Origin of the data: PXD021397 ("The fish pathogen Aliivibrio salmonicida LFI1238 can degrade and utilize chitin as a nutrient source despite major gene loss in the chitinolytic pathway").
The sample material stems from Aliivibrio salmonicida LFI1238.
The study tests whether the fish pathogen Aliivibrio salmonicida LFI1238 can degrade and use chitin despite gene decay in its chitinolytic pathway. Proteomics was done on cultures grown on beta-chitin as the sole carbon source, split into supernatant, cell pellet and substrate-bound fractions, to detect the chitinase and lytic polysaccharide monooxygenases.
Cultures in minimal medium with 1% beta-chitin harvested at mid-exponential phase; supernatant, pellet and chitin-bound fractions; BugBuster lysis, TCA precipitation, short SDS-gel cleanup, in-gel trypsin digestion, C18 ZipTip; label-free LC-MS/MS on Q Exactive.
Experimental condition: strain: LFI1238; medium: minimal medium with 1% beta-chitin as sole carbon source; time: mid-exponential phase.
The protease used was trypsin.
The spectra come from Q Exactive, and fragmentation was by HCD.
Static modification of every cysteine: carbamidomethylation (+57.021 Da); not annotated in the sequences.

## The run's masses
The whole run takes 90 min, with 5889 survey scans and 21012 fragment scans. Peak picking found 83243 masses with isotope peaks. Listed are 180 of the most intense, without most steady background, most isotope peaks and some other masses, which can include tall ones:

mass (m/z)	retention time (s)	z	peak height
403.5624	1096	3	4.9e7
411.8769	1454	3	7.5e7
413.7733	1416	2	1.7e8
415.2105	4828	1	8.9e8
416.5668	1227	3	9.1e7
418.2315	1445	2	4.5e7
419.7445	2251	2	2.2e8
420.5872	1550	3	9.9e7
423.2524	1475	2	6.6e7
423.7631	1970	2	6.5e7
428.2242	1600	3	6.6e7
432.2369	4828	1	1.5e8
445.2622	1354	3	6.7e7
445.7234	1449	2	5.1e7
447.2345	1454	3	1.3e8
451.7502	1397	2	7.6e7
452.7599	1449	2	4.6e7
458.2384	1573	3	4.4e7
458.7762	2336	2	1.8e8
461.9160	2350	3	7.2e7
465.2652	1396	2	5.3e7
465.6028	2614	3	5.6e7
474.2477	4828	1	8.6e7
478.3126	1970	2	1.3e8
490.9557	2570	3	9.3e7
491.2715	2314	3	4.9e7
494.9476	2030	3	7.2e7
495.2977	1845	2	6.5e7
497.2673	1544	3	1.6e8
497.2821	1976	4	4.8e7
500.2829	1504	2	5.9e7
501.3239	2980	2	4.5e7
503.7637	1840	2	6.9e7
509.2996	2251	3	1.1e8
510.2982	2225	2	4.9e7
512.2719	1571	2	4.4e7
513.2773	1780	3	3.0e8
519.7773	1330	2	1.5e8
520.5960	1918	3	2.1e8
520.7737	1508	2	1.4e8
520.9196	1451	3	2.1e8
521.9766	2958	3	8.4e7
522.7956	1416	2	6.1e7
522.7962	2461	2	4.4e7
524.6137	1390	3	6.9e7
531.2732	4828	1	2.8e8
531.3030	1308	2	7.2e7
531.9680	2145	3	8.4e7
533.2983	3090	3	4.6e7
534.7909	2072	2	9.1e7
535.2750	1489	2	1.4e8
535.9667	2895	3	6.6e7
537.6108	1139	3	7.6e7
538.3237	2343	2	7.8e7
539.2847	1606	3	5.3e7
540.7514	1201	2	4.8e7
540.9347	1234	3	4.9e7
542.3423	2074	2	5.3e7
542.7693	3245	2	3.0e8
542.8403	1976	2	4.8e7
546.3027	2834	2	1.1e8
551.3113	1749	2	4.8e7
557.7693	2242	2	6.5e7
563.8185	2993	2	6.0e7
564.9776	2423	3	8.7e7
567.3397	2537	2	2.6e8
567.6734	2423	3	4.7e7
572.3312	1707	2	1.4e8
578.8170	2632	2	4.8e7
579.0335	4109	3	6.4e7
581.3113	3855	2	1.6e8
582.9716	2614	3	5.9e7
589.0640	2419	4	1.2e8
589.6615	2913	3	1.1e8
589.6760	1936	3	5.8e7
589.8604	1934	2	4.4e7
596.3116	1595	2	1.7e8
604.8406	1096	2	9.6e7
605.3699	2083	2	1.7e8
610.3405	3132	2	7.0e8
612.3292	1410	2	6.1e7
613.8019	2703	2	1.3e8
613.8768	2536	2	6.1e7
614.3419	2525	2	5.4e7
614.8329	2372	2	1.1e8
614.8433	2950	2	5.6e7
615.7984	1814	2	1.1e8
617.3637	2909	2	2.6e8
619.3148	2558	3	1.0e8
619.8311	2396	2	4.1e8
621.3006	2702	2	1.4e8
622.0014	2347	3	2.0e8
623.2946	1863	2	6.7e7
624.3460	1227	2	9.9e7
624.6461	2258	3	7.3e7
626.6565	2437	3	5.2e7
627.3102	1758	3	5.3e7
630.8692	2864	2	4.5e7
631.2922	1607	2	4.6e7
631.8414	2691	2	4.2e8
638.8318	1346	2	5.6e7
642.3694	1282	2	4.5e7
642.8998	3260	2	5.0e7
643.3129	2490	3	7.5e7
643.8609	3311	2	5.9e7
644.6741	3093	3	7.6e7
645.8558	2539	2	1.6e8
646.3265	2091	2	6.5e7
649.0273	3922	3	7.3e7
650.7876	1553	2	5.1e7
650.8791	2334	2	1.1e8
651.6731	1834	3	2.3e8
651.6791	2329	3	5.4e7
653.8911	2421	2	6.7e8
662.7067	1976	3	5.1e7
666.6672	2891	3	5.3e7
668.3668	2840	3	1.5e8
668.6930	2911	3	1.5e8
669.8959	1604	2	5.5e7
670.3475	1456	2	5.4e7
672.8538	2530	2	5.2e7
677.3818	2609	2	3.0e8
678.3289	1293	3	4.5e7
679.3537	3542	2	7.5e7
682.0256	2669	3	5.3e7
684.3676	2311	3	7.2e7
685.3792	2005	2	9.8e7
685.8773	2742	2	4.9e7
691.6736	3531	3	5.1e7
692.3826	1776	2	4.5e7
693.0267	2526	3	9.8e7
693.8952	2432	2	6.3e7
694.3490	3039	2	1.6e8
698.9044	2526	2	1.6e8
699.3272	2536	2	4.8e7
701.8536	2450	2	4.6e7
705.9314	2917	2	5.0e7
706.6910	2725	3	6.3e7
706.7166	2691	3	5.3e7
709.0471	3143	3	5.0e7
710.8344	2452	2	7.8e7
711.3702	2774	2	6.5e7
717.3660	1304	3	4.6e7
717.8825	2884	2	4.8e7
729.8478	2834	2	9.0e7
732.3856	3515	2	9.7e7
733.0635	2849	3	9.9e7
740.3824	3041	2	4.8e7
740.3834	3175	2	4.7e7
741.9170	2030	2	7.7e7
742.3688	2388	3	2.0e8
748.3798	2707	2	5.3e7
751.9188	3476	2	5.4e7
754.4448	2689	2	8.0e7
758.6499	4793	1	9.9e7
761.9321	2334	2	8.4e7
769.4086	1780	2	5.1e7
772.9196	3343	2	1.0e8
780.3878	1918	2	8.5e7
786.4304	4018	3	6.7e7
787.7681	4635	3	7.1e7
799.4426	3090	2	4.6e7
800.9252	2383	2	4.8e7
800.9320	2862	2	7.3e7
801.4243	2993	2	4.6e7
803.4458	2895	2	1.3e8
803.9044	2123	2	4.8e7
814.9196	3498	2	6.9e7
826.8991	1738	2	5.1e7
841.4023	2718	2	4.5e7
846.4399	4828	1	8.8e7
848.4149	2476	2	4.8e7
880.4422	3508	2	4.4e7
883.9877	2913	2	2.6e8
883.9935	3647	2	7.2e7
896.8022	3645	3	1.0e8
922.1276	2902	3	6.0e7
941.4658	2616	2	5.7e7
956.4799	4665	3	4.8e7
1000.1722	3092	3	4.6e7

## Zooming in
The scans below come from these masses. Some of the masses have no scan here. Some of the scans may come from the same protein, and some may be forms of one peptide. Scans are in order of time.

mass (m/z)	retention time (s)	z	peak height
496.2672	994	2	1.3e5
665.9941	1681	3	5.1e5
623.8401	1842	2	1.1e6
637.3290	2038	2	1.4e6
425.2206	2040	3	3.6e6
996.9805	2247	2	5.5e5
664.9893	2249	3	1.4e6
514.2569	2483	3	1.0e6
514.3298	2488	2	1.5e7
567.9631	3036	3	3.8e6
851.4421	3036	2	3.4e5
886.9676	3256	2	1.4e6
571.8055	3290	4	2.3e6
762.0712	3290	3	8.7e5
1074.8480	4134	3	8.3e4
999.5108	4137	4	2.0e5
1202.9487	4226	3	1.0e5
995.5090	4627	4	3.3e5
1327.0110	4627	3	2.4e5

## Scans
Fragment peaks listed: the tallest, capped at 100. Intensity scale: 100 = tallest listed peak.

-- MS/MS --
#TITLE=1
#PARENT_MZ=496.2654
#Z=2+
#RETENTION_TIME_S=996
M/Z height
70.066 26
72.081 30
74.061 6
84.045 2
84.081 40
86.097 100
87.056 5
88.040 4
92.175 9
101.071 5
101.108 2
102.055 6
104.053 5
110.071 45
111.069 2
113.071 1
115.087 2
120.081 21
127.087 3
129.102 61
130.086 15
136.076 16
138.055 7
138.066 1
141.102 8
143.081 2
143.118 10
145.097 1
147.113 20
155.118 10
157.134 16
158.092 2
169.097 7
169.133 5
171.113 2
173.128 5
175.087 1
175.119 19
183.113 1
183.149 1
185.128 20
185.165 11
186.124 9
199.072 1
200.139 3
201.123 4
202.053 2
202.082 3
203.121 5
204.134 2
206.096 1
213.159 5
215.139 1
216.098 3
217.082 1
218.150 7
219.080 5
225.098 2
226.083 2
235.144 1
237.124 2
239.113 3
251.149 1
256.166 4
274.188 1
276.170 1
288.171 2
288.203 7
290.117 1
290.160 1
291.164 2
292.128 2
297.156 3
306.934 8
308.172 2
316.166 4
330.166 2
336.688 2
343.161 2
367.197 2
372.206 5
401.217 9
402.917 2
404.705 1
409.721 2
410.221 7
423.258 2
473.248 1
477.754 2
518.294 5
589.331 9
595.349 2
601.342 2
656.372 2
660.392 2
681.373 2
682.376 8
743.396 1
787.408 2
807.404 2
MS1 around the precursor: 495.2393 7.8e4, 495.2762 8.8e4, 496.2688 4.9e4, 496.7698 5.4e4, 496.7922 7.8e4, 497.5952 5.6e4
Putative peptide: LAAM[+15.9949]ATELR
Chance of being right: 99%
Fragment annotation: {"imm T": 74.061, "imm E-18": 84.045, "imm L/I": 86.097, "imm E": 102.055, "imm M": 104.053, "a2": 157.134, "y1-17": 158.092, "y1": 175.119, "b2": 185.128, "b3": 256.166, "y2": 288.203, "internal AAM[+15.9949]": 290.117, "y4": 518.294, "y5": 589.331, "y7": 807.404}

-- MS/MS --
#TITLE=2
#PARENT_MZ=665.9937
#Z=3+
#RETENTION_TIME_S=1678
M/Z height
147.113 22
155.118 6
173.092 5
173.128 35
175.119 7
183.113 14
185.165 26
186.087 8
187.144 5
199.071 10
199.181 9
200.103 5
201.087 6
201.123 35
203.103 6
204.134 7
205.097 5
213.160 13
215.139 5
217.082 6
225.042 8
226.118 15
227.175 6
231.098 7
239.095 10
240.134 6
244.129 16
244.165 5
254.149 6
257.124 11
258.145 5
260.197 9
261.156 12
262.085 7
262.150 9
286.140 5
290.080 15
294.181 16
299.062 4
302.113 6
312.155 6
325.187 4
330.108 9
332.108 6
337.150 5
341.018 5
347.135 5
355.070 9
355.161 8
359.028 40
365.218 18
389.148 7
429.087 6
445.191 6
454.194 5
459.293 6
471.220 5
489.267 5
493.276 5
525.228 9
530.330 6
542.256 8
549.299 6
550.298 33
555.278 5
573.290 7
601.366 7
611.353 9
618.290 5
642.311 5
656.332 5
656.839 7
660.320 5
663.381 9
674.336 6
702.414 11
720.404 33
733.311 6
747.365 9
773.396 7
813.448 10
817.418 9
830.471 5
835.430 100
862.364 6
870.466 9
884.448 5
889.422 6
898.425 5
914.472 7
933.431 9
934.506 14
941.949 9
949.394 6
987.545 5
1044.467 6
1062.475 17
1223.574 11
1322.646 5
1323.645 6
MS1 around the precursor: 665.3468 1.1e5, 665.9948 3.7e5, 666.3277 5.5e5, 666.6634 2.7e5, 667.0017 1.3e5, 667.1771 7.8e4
Putative peptide: LSEDKTVCEVN[+0.9840]GLGQAFK
Chance of being right: 99%
Fragment annotation: {"y1": 147.113, "a2": 173.128, "y3^2": 183.113, "internal GQ": 186.087, "internal SE-18": 199.071, "internal QA": 200.103, "b2": 201.123, "internal SE": 217.082, "internal DK": 244.129, "internal GQA": 257.124, "internal CE-28": 262.085, "internal N[+0.9840]GL": 286.140, "internal CE": 290.080, "y2": 294.181, "b3-18": 312.155, "internal SED": 332.108, "y3": 365.218, "internal VCE": 389.148, "b4": 445.191, "y4": 493.276, "y5": 550.298, "b5-18": 555.278, "b5": 573.290, "precursor-17^3": 660.320, "y6": 663.381, "b6": 674.336, "y7": 720.404, "b7": 773.396, "y8": 835.430, "y16-18^2": 889.422, "y16^2": 898.425, "b8": 933.431, "y9": 934.506, "y17^2": 941.949, "b9-18": 1044.467, "b9": 1062.475, "y11": 1223.574, "y12": 1322.646, "y12+i": 1323.645}

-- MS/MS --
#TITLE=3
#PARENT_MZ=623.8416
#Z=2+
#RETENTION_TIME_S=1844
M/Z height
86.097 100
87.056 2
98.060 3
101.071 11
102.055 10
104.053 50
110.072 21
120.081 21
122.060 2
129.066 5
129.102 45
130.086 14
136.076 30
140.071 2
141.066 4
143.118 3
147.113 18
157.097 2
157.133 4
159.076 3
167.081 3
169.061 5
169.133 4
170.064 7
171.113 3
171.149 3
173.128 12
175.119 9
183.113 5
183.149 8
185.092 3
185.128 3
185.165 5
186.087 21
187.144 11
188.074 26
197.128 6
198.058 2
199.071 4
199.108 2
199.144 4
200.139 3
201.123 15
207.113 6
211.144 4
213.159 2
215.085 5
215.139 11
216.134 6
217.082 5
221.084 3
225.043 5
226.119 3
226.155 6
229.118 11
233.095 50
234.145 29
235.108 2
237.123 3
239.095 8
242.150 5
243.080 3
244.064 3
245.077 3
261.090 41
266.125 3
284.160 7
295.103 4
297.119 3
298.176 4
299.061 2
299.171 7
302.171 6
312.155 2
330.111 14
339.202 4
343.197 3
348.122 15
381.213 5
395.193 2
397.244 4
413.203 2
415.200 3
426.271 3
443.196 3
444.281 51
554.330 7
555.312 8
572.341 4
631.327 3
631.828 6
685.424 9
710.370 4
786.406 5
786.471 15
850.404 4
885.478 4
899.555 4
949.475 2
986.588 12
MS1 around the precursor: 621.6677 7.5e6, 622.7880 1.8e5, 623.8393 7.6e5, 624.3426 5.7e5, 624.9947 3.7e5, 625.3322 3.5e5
Putative peptide: MESLTLQPISK
Chance of being right: 99%
Fragment annotation: {"imm L/I": 86.097, "imm Q": 101.071, "imm E": 102.055, "imm M": 104.053, "y1-18": 129.102, "y1-17": 130.086, "y1": 147.113, "internal SL-28": 173.128, "internal SL-18": 183.113, "internal PI-28": 183.149, "internal LT-28": 187.144, "internal LT-18": 197.128, "internal ES-18": 199.071, "internal SL": 201.123, "internal PI": 211.144, "internal LT": 215.139, "y2-18": 216.134, "internal ES": 217.082, "internal QP": 226.119, "a2": 233.095, "y2": 234.145, "internal LQ": 242.150, "b2-18": 243.080, "b2": 261.090, "internal SLT-18": 284.160, "internal PIS": 298.176, "internal SLT": 302.171, "b3-18": 330.111, "internal LQP": 339.202, "internal TLQ": 343.197, "b3": 348.122, "y4-18": 426.271, "b4-18": 443.196, "y4": 444.281, "y5-18": 554.330, "y5-17": 555.312, "y5": 572.341, "y6": 685.424, "y7": 786.471, "y8": 899.555, "y9": 986.588}

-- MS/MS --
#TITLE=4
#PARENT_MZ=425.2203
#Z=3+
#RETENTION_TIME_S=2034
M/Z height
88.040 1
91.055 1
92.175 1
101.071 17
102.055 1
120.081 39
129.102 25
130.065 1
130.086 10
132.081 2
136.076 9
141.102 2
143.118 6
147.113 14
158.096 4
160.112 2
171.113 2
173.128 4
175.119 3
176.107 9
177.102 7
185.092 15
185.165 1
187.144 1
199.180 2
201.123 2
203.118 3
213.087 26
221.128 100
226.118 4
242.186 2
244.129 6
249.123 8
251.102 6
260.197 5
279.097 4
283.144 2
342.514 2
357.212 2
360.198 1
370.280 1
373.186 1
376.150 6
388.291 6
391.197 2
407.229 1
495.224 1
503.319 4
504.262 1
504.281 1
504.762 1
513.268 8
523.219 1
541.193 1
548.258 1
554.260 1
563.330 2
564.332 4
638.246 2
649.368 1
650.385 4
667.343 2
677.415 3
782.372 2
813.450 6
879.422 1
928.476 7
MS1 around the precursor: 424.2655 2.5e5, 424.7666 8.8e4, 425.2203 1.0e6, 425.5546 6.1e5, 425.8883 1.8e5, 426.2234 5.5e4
Putative peptide: TFPDYFDKLK
Chance of being right: 99%
Fragment annotation: {"imm D": 88.040, "imm F": 120.081, "y1-18": 129.102, "y1-17": 130.086, "imm Y": 136.076, "y1": 147.113, "internal PD-28": 185.092, "internal PD": 213.087, "a2": 221.128, "y2-18": 242.186, "internal DK": 244.129, "b2": 249.123, "internal DY-28": 251.102, "y2": 260.197, "internal DY": 279.097, "y8^3": 342.514, "internal DKL": 357.212, "y3-18": 370.280, "internal PDY": 376.150, "y3": 388.291, "internal FDK": 391.197, "y6^2": 407.229, "y4": 503.319, "y8-18^2": 504.262, "internal FDKL": 504.281, "y8-18^2+i": 504.762, "y8^2": 513.268, "internal FPDY": 523.219, "internal DYFD": 541.193, "internal YFDK": 554.260, "internal PDYFD": 638.246, "y5": 650.385, "y6": 813.450, "y7": 928.476}

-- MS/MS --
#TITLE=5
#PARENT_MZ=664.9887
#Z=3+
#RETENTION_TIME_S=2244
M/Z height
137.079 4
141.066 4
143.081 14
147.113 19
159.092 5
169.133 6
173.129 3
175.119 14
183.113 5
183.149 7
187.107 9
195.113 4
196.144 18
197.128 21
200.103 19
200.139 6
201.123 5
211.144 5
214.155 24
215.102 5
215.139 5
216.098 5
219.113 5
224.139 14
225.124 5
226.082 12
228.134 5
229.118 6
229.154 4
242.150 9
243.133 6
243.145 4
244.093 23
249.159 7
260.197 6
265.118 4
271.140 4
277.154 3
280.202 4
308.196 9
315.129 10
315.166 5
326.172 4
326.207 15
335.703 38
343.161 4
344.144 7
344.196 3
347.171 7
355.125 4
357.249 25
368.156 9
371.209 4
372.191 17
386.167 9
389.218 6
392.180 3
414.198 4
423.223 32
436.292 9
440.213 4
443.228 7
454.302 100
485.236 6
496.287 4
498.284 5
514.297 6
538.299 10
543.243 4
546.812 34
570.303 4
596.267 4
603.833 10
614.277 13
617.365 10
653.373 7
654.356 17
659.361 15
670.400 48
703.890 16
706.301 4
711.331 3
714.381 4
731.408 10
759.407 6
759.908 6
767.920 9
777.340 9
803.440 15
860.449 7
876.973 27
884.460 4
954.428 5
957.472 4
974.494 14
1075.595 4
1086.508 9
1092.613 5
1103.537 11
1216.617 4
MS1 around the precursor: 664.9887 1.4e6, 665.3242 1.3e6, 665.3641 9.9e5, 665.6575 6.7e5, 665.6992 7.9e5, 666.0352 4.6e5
Putative peptide: AAGADVEYLENENYPPLK
Chance of being right: 99%
Fragment annotation: {"b2": 143.081, "y1": 147.113, "b3": 200.103, "a4": 243.145, "internal GAD": 244.093, "y2": 260.197, "b4": 271.140, "internal PPL": 308.196, "internal AGAD": 315.129, "internal GADV": 343.161, "internal DVE": 344.144, "y3": 357.249, "b5-18": 368.156, "b5": 386.167, "internal VEY": 392.180, "y4-18": 436.292, "y4": 454.302, "b6": 485.236, "b7-18": 596.267, "b7": 614.277, "y5": 617.365, "y6-17": 714.381, "y6": 731.408, "b8": 777.340, "y7": 860.449, "y8-17": 957.472, "y8": 974.494, "y9-17": 1086.508, "y9": 1103.537, "y10": 1216.617}

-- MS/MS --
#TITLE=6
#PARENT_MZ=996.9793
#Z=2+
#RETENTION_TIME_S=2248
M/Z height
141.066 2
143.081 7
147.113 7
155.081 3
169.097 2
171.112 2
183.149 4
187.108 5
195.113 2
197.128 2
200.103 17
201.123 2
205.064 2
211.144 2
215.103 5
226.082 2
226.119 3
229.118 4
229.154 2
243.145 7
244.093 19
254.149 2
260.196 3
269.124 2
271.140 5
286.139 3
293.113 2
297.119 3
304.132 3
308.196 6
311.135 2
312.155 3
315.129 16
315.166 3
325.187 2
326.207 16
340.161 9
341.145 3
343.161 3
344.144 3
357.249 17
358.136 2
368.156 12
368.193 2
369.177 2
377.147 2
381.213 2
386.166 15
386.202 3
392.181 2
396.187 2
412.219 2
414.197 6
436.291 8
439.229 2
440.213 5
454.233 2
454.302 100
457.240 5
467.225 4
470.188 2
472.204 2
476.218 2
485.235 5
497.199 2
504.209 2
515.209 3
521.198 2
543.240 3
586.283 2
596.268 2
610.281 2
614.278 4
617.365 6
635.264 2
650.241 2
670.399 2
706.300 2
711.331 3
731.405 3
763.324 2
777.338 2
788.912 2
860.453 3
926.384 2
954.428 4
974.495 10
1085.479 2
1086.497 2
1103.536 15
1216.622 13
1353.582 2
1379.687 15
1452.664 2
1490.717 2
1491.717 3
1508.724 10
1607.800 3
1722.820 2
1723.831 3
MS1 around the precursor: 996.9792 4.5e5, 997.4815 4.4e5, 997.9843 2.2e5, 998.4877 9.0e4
Same neutral mass as scan 5, in a different charge state and at about the same time. Shared peaks include scan 5's y3, y4, y5, y6, y7, y8, y9 and y10.
Putative peptide: AAGADVEYLENENYPPLK
Chance of being right: 99%
Fragment annotation: {"b2": 143.081, "y1": 147.113, "internal PL-28": 183.149, "internal DV-28": 187.108, "internal PP": 195.113, "b3": 200.103, "internal VE-28": 201.123, "internal PL": 211.144, "internal DV": 215.103, "internal EN-18": 226.082, "internal VE": 229.118, "a4": 243.145, "internal EN": 244.093, "y2": 260.196, "b4": 271.140, "internal ADV": 286.139, "internal EY": 293.113, "internal PPL": 308.196, "internal AGAD": 315.129, "internal GADV": 343.161, "internal DVE": 344.144, "y3": 357.249, "internal NEN": 358.136, "b5-18": 368.156, "b5": 386.166, "internal VEY": 392.181, "y4-18": 436.291, "y4": 454.302, "a6": 457.240, "b6-18": 467.225, "b6": 485.235, "internal ENYP": 504.209, "internal NENY": 521.198, "a7": 586.283, "b7-18": 596.268, "b7": 614.278, "y5": 617.365, "y6": 731.405, "b8": 777.338, "y7": 860.453, "y8": 974.495, "y9": 1103.536, "y10": 1216.622, "y11": 1379.687, "y12-18": 1490.717, "y12-18+i": 1491.717, "y12": 1508.724, "y13": 1607.800, "y14": 1722.820, "y14+i": 1723.831}

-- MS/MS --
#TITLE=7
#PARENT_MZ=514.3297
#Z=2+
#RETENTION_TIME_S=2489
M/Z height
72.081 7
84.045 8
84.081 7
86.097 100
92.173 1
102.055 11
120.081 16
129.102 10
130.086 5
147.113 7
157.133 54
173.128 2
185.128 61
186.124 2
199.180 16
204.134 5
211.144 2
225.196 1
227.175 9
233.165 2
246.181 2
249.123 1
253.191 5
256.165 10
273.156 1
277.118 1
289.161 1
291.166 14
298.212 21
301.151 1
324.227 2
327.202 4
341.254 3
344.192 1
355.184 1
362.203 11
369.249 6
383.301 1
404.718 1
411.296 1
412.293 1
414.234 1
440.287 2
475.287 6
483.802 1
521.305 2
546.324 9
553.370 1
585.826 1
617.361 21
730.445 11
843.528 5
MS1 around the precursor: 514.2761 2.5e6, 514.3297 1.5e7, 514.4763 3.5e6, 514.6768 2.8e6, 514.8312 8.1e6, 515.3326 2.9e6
Putative peptide: ALLLAALASGK
Chance of being right: 99%
Fragment annotation: {"imm K-17": 84.081, "imm L/I": 86.097, "y1-18": 129.102, "y1-17": 130.086, "y1": 147.113, "a2": 157.133, "b2": 185.128, "y2-18": 186.124, "internal LL-28": 199.180, "y2": 204.134, "internal LL": 227.175, "internal LAA": 256.165, "y3-18": 273.156, "y3": 291.166, "b3": 298.212, "internal AALA": 327.202, "y4-18": 344.192, "y4": 362.203, "internal LLAA": 369.249, "a4": 383.301, "b4": 411.296, "y5": 475.287, "y6": 546.324, "b6": 553.370, "y7": 617.361, "y8": 730.445, "y9": 843.528}

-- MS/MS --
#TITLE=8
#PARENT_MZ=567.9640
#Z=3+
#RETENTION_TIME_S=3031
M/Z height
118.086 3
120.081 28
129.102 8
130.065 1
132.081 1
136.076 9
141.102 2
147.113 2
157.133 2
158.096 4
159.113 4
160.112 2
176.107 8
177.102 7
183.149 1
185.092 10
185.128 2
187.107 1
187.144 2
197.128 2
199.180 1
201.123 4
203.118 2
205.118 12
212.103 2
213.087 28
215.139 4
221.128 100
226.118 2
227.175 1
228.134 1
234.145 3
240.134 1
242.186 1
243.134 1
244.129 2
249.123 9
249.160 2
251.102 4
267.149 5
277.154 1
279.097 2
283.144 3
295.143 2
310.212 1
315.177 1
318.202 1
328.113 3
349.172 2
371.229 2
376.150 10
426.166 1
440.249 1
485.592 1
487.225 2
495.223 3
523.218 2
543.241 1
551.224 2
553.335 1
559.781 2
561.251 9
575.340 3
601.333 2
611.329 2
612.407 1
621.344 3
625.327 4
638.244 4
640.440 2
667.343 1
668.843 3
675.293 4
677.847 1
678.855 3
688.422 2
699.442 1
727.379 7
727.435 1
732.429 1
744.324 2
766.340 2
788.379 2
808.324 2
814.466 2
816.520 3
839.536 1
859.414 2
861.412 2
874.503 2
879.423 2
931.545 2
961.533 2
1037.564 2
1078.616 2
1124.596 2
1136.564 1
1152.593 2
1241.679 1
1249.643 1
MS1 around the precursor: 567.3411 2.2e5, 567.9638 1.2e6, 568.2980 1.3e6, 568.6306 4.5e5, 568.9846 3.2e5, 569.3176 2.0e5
Against scan 4, this peptide measures about 428.23 Da heavier. Recurring here: that scan's b2. Moved by the same mass: scan 4's y1 to 575.340 (y5 here), y2 to 688.422 (y6 here), y3 to 816.520 (y7 here), y4 to 931.545 (y8 here), y5 to 1078.616 (y9 here).
Putative peptide: TFPDYFDKLKELSV
Chance of being right: 99%
Fragment annotation: {"y1": 118.086, "imm F": 120.081, "imm Y": 136.076, "internal PD-28": 185.092, "y2-18": 187.107, "internal LS": 201.123, "y2": 205.118, "internal PD": 213.087, "internal EL-28": 215.139, "a2": 221.128, "internal KL": 242.186, "internal EL": 243.134, "internal DK": 244.129, "b2": 249.123, "internal DY-28": 251.102, "internal DY": 279.097, "y3": 318.202, "internal LKE": 371.229, "internal PDY": 376.150, "internal DYF": 426.166, "internal FPDY": 523.218, "y5": 575.340, "y10^2": 621.344, "internal PDYFD": 638.244, "y11^2": 678.855, "y6": 688.422, "y12^2": 727.379, "internal PDYFDK": 766.340, "y7": 816.520, "y8": 931.545, "y9": 1078.616, "y10": 1241.679}

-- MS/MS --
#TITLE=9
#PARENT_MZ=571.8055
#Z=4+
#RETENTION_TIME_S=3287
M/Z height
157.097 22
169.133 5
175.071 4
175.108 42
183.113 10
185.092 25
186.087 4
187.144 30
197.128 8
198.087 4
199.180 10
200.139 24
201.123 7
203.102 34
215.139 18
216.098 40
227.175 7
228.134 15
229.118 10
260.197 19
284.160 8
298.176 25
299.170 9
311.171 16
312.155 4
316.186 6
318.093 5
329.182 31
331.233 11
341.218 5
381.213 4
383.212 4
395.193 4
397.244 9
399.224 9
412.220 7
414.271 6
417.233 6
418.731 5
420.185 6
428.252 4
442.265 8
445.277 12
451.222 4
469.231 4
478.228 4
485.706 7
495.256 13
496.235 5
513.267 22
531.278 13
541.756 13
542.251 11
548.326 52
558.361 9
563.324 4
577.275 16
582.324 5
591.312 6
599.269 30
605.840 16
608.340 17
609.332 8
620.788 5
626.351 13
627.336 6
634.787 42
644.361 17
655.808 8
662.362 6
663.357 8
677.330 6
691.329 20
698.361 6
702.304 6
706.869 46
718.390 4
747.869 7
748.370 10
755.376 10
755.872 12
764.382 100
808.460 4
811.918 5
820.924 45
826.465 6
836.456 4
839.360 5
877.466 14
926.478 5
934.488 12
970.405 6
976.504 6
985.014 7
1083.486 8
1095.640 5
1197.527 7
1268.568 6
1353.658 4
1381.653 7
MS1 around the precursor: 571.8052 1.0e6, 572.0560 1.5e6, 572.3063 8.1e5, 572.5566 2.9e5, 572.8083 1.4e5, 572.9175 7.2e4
Putative peptide: TTLTNLLDSDDIRHMLNALK
Chance of being right: 99%
Fragment annotation: {"a2": 175.108, "b2-18": 185.092, "internal NA": 186.087, "internal TL-28": 187.144, "internal TL-18": 197.128, "internal TN-18": 198.087, "internal LL-28": 199.180, "internal NL-28": 200.139, "internal LD-28": 201.123, "b2": 203.102, "internal TL": 215.139, "internal TN": 216.098, "internal LL": 227.175, "internal NL": 228.134, "internal LD": 229.118, "y2": 260.197, "b3-18": 298.176, "internal LNA": 299.170, "internal LTN-18": 311.171, "b3": 316.186, "internal DSD": 318.093, "internal LTN": 329.182, "y3": 331.233, "internal NLL": 341.218, "b4-18": 399.224, "b4": 417.233, "y4-17": 428.252, "internal LTNL": 442.265, "y4": 445.277, "internal HMLN": 496.235, "b5-18": 513.267, "b5": 531.278, "y9^2": 548.326, "y5": 558.361, "y10^2": 605.840, "b6-18": 626.351, "b6-17": 627.336, "b6": 644.361, "y11^2": 663.357, "y12-17^2": 698.361, "y12^2": 706.869, "y13-18^2": 755.376, "y13-17^2": 755.872, "y13^2": 764.382, "y14-18^2": 811.918, "y14^2": 820.924, "y7": 826.465, "y15^2": 877.466, "y16^2": 934.488, "y17-17^2": 976.504, "y17^2": 985.014, "y9": 1095.640}

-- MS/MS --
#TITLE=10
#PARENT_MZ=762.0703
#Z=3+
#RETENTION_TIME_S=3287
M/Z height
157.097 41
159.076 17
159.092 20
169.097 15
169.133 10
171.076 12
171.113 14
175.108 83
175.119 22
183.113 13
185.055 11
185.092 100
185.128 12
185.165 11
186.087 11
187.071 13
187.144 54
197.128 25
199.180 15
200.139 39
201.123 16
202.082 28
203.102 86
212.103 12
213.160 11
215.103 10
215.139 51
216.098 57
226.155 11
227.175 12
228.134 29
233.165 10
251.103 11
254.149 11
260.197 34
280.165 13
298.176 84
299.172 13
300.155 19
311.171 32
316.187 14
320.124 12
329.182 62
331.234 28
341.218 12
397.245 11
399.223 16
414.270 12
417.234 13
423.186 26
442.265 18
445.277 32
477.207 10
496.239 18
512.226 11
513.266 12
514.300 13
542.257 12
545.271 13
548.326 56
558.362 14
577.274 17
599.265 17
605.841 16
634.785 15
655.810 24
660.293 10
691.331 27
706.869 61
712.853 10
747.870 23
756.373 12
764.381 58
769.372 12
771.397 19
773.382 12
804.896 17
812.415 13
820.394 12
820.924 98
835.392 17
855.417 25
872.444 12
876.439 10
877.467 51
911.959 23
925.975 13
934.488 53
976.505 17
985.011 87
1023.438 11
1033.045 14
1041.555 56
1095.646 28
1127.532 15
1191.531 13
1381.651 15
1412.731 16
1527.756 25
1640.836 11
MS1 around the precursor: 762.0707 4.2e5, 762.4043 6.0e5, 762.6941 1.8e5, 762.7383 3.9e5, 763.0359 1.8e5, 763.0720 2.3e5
The same neutral mass as scan 9, in a different charge state and at about the same time. The peaks in common include scan 9's y9^2, y10^2, y12^2, y13^2, y14^2, y15^2, y16^2 and y17^2.
Putative peptide: TTLTNLLDSDDIRHMLNALK
Chance of being right: 99%
Fragment annotation: {"a2": 175.108, "b2-18": 185.092, "internal AL": 185.128, "internal NA": 186.087, "internal TL-28": 187.144, "internal TL-18": 197.128, "internal LL-28": 199.180, "internal NL-28": 200.139, "b2": 203.102, "internal TL": 215.139, "internal TN": 216.098, "internal LL": 227.175, "internal NL": 228.134, "y2": 260.197, "b3-18": 298.176, "internal LNA": 299.172, "internal LTN-18": 311.171, "b3": 316.187, "internal LTN": 329.182, "y3": 331.234, "internal NLL": 341.218, "b4-18": 399.223, "b4": 417.234, "internal LTNL": 442.265, "y4": 445.277, "b5-18": 513.266, "y9^2": 548.326, "y5": 558.362, "y10^2": 605.841, "y12^2": 706.869, "y13^2": 764.381, "y14-17^2": 812.415, "y14^2": 820.924, "b15-17^2": 855.417, "y15^2": 877.467, "b16-17^2": 911.959, "y16-17^2": 925.975, "y16^2": 934.488, "y17-17^2": 976.505, "y17^2": 985.011, "y18-17^2": 1033.045, "y18^2": 1041.555, "y9": 1095.646, "y12": 1412.731, "y13": 1527.756, "y14": 1640.836}

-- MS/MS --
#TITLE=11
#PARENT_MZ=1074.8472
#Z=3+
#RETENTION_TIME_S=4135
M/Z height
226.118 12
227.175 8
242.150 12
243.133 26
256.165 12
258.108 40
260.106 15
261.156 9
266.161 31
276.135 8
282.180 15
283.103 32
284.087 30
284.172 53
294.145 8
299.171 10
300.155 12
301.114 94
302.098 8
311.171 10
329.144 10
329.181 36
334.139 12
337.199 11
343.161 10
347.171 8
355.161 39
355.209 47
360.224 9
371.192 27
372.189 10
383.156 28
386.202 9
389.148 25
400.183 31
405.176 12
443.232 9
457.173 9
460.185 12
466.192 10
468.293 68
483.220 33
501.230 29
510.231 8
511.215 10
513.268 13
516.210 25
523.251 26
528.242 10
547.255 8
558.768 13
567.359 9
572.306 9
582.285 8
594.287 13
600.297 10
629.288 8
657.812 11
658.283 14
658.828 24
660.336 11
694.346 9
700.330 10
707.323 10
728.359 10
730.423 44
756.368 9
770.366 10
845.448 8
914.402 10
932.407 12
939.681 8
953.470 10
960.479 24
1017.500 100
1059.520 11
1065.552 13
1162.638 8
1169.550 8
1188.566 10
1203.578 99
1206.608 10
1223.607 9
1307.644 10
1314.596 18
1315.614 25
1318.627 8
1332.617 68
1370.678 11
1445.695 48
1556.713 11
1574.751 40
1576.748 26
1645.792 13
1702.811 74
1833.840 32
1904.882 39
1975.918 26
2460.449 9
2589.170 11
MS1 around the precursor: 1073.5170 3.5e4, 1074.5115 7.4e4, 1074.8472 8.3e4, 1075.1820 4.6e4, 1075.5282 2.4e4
Putative peptide: SIQGDVQFADALAAMGAEIEWGDDYVIAHK as its M+2 isotope
Chance of being right: 99%
Fragment annotation: {"internal IQ": 242.150, "internal EI": 243.133, "internal ALA": 256.165, "internal ADA": 258.108, "internal AMG": 260.106, "y2-18": 266.161, "internal QF": 276.135, "y2": 284.172, "internal IQG": 299.171, "internal DAL": 300.155, "internal QGD": 301.114, "b3-18": 311.171, "b3": 329.181, "internal FAD": 334.139, "y3-18": 337.199, "internal DVQ": 343.161, "internal QFA": 347.171, "y3": 355.209, "internal ADAL": 371.192, "b4": 386.202, "internal MGAE": 389.148, "internal QGDV": 400.183, "internal FADA": 405.176, "y4": 468.293, "b5-18": 483.220, "b5": 501.230, "y5": 567.359, "a6": 572.306, "b6-18": 582.285, "b6": 600.297, "y11-18^2": 657.812, "b7": 728.359, "y6": 730.423, "y7": 845.448, "y8": 960.479, "y9": 1017.500, "y10": 1203.578, "y11-18": 1314.596, "y11": 1332.617, "y12": 1445.695, "y13-18": 1556.713, "y13": 1574.751, "y14": 1645.792, "y15": 1702.811, "y16": 1833.840, "y17": 1904.882, "y18": 1975.918}

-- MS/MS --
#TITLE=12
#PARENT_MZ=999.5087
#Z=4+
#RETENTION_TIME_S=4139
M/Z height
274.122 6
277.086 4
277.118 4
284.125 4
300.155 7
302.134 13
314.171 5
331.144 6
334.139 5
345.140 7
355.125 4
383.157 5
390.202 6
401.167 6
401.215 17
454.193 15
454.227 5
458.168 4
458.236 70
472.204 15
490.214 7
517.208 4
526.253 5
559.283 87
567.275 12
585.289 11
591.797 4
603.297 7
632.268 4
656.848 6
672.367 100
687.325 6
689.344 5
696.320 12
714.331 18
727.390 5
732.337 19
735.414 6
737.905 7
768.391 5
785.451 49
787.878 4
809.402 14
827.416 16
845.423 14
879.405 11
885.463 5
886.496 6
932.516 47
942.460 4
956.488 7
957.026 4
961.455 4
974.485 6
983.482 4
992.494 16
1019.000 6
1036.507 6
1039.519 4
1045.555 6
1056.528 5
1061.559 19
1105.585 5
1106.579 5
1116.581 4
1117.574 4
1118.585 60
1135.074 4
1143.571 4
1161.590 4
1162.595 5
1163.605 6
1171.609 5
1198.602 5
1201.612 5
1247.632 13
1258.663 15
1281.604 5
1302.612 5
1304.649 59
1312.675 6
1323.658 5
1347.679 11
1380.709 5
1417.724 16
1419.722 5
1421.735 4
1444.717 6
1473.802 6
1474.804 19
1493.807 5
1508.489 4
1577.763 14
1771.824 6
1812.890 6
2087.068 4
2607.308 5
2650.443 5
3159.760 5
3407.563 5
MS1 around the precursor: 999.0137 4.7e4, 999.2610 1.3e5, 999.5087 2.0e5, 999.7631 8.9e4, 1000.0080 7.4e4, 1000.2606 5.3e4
Putative peptide: STTEALELFLGNAGTAM[+15.9949]RPLAAALCLGEGEFILTGEPR as its M+2 isotope
Chance of being right: 98%
Fragment annotation: {"internal LC": 274.122, "internal EF": 277.118, "internal GEP": 284.125, "internal LGE": 300.155, "internal TEA": 302.134, "internal EAL": 314.171, "internal CLG": 331.144, "internal GEF": 334.139, "internal ELF": 390.202, "b4-18": 401.167, "y3": 401.215, "y4": 458.236, "b5-18": 472.204, "b5": 490.214, "y5": 559.283, "b6-18": 585.289, "b6": 603.297, "y6": 672.367, "b7-18": 714.331, "b7": 732.337, "y7": 785.451, "b8-18": 827.416, "b8": 845.423, "y8": 932.516, "b9-18": 974.485, "b9": 992.494, "y9": 1061.559, "b10": 1105.585, "b10+i": 1106.579, "b22^2": 1116.581, "y10": 1118.585, "b23-17^2": 1143.571, "b11": 1162.595, "b11+i": 1163.605, "y11": 1247.632, "y12": 1304.649, "y25^2": 1323.658, "b13": 1347.679, "y13": 1417.724, "y28^2": 1444.717, "y14": 1577.763}

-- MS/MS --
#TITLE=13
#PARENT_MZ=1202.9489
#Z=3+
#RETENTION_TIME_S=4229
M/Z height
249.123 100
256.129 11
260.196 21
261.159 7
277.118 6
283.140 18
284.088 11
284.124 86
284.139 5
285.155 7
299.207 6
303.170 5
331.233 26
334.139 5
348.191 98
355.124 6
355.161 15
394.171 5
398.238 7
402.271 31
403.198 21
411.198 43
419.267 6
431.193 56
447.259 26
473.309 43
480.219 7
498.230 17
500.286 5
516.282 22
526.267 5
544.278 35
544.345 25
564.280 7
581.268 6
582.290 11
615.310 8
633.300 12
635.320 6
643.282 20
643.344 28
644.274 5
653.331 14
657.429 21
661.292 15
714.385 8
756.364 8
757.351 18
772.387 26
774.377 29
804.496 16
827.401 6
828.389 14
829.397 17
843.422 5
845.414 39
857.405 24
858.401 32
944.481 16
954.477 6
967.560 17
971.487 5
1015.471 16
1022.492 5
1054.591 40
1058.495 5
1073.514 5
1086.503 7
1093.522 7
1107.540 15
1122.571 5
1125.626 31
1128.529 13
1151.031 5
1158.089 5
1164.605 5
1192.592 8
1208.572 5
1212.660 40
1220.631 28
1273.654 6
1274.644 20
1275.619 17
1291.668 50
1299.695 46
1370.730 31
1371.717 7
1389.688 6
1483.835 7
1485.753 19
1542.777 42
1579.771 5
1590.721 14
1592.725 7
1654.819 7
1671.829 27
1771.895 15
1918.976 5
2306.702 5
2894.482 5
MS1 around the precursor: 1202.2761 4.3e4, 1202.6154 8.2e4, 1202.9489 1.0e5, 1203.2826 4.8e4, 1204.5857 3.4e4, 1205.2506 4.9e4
Putative peptide: TFVVPANQSYIAPGEFLVEGDASSASYFLAAAAIK as its M+2 isotope
Chance of being right: 99%
Fragment annotation: {"b2": 249.123, "y2": 260.196, "internal FL": 261.159, "internal EF": 277.118, "internal PAN": 283.140, "internal PGE": 284.124, "internal AAAA": 285.155, "y3": 331.233, "internal GEF": 334.139, "b3": 348.191, "internal APGE": 355.161, "y4": 402.271, "internal PANQ": 411.198, "a4": 419.267, "internal PGEF": 431.193, "b4": 447.259, "y5": 473.309, "internal PANQS": 498.230, "internal PGEFL": 544.278, "y6": 544.345, "internal PGEFLV": 643.344, "y7": 657.429, "internal PANQSY": 661.292, "y8": 804.496, "y17-18^2": 827.401, "b9": 944.481, "y9": 967.560, "y10": 1054.591, "b10": 1107.540, "y11": 1125.626, "y12": 1212.660, "b11": 1220.631, "b12-18": 1273.654, "b12-17": 1274.644, "b12": 1291.668, "y13": 1299.695, "y14": 1370.730, "y15": 1485.753, "y16": 1542.777, "y17": 1671.829}

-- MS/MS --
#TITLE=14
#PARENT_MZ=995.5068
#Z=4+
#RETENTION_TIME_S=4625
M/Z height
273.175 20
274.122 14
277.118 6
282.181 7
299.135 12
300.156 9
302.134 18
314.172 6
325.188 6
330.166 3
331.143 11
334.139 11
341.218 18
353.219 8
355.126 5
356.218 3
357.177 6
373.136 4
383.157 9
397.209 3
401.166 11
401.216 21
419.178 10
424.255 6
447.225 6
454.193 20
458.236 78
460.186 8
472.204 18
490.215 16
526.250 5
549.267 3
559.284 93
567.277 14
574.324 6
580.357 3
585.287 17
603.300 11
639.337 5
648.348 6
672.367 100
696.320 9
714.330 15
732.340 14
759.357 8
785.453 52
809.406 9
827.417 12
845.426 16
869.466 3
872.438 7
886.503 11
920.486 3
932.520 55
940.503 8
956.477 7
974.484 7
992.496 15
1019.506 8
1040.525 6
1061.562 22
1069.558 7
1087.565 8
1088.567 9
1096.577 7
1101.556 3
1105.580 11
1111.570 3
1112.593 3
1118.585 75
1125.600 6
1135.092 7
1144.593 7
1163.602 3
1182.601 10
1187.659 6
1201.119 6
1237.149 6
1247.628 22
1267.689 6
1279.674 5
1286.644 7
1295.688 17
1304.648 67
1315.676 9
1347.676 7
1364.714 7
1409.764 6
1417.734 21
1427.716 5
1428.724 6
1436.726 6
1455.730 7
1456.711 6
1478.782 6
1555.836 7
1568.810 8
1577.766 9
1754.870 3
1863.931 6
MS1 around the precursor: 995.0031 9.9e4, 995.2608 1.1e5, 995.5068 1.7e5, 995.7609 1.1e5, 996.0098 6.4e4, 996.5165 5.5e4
Putative peptide: STTEALELFLGNAGTAMRPLAAALCLGEGEFILTGEPR as its M+2 isotope
Chance of being right: 95%
Fragment annotation: {"internal LC": 274.122, "internal EF": 277.118, "internal PLA": 282.181, "internal LGE": 300.156, "internal TEA": 302.134, "internal EAL": 314.172, "internal CLG": 331.143, "internal GEF": 334.139, "internal PLAA": 353.219, "internal LEL": 356.218, "internal LGEG": 357.177, "internal GEGE": 373.136, "b4-18": 401.166, "y3": 401.216, "b4": 419.178, "internal PLAAA": 424.255, "internal GEFI": 447.225, "y4": 458.236, "internal CLGE": 460.186, "b5-18": 472.204, "b5": 490.215, "y5": 559.284, "b6-18": 585.287, "b6": 603.300, "y6": 672.367, "b7-18": 714.330, "b7": 732.340, "y7": 785.453, "b8-18": 827.417, "b8": 845.426, "y16-18^2": 872.438, "y8": 932.520, "b9-18": 974.484, "b9": 992.496, "y9": 1061.562, "b10-18": 1087.565, "b10-18+i": 1088.567, "y10-17": 1101.556, "b10": 1105.580, "y10": 1118.585, "b23-18^2": 1135.092, "b11-18": 1144.593, "y22^2": 1201.119, "y11": 1247.628, "y12-18": 1286.644, "y12": 1304.648, "y25^2": 1315.676, "b13": 1347.676, "y13": 1417.734, "y28-18^2": 1427.716, "y28^2": 1436.726, "y14": 1577.766, "b18": 1863.931}

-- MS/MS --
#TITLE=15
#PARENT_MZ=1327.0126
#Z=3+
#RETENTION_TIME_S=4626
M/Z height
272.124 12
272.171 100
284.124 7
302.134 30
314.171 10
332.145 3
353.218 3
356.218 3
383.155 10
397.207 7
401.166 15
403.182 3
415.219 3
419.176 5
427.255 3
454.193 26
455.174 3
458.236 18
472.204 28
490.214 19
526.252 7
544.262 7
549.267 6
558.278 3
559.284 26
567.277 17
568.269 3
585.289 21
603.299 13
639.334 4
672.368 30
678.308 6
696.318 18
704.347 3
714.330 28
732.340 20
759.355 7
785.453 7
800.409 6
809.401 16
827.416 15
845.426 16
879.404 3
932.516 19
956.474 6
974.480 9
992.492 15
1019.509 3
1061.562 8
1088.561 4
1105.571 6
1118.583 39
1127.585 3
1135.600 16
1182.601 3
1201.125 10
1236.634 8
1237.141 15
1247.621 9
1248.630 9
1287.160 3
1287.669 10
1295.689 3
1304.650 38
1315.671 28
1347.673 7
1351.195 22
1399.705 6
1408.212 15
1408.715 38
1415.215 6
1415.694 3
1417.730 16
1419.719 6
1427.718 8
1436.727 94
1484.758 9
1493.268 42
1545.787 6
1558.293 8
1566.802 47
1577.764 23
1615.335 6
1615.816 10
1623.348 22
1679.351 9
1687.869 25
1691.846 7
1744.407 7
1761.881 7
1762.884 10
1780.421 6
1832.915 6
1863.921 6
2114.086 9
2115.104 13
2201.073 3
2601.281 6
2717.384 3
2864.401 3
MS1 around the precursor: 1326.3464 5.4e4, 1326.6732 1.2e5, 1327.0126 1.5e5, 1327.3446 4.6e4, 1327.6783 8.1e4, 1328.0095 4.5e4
Putative peptide: STTEALELFLGNAGTAMRPLAAALCLGEGEFILTGEPR as its M+2 isotope
Chance of being right: 99%
Fragment annotation: {"b3-18": 272.124, "y2": 272.171, "internal GEP": 284.124, "internal TEA": 302.134, "internal EAL": 314.171, "internal TTE": 332.145, "internal PLAA": 353.218, "internal LEL": 356.218, "b4-18": 401.166, "internal TTEA": 403.182, "internal TEAL": 415.219, "b4": 419.176, "internal ALEL": 427.255, "y4": 458.236, "b5-18": 472.204, "b5": 490.214, "y5": 559.284, "b6-18": 585.289, "b6": 603.299, "y6": 672.368, "a7": 704.347, "b7-18": 714.330, "b7": 732.340, "y7": 785.453, "b8-18": 827.416, "b8": 845.426, "y8": 932.516, "b9-18": 974.480, "b9": 992.492, "y9": 1061.562, "b10": 1105.571, "y10": 1118.583, "y21^2": 1135.600, "y22^2": 1201.125, "y23^2": 1236.634, "y23^2+i": 1237.141, "y11": 1247.621, "y11+i": 1248.630, "y24^2": 1287.160, "y24^2+i": 1287.669, "y12": 1304.650, "y25^2": 1315.671, "b13": 1347.673, "y26^2": 1351.195, "y13-18": 1399.705, "y27^2": 1408.212, "y27^2+i": 1408.715, "y13": 1417.730, "y28-18^2": 1427.718, "y28^2": 1436.727, "y29-17^2": 1484.758, "y29^2": 1493.268, "y30-17^2": 1558.293, "y30^2": 1566.802, "y14": 1577.764, "y31^2": 1623.348, "y32-17^2": 1679.351, "y32^2": 1687.869, "y33^2": 1744.407, "y16": 1761.881, "y16+i": 1762.884, "y17": 1832.915, "b18": 1863.921, "y20": 2114.086, "y20+i": 2115.104}

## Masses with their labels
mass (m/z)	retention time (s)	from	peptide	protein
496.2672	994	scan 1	LAAM[+15.9949]ATELR	aroA
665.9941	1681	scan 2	LSEDKTVCEVN[+0.9840]GLGQAFK	aroA
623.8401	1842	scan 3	MESLTLQPISK	aroA
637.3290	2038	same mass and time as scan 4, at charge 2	TFPDYFDKLK	aroA
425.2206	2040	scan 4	TFPDYFDKLK	aroA
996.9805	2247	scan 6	AAGADVEYLENENYPPLK	aroA
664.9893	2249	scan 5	AAGADVEYLENENYPPLK	aroA
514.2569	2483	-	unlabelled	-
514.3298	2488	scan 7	ALLLAALASGK	aroA
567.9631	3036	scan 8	TFPDYFDKLKELSV	aroA
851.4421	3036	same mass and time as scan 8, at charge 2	TFPDYFDKLKELSV	aroA
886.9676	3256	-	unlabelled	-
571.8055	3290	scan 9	TTLTNLLDSDDIRHMLNALK	aroA
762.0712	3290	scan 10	TTLTNLLDSDDIRHMLNALK	aroA
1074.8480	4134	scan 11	SIQGDVQFADALAAMGAEIEWGDDYVIAHK as its M+2 isotope	aroA
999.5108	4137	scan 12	STTEALELFLGNAGTAM[+15.9949]RPLAAALCLGEGEFILTGEPR as its M+2 isotope	aroA
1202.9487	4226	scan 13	TFVVPANQSYIAPGEFLVEGDASSASYFLAAAAIK as its M+2 isotope	aroA
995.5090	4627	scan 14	STTEALELFLGNAGTAMRPLAAALCLGEGEFILTGEPR as its M+2 isotope	aroA
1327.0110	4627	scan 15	STTEALELFLGNAGTAMRPLAAALCLGEGEFILTGEPR as its M+2 isotope	aroA

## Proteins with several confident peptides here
- Scans 1, 2, 3, 4, 5, 6, 7, 8, 9, 10, 11, 12, 13, 14 and 15: 11 peptides of 3-phosphoshikimate 1-carboxyvinyltransferase (aroA, B6EIX8). These scans cover residues 1-11, 28-58, 66-121, 136-153, 224-258, 271-300, 347-355 and 414-427 of its 427 residues.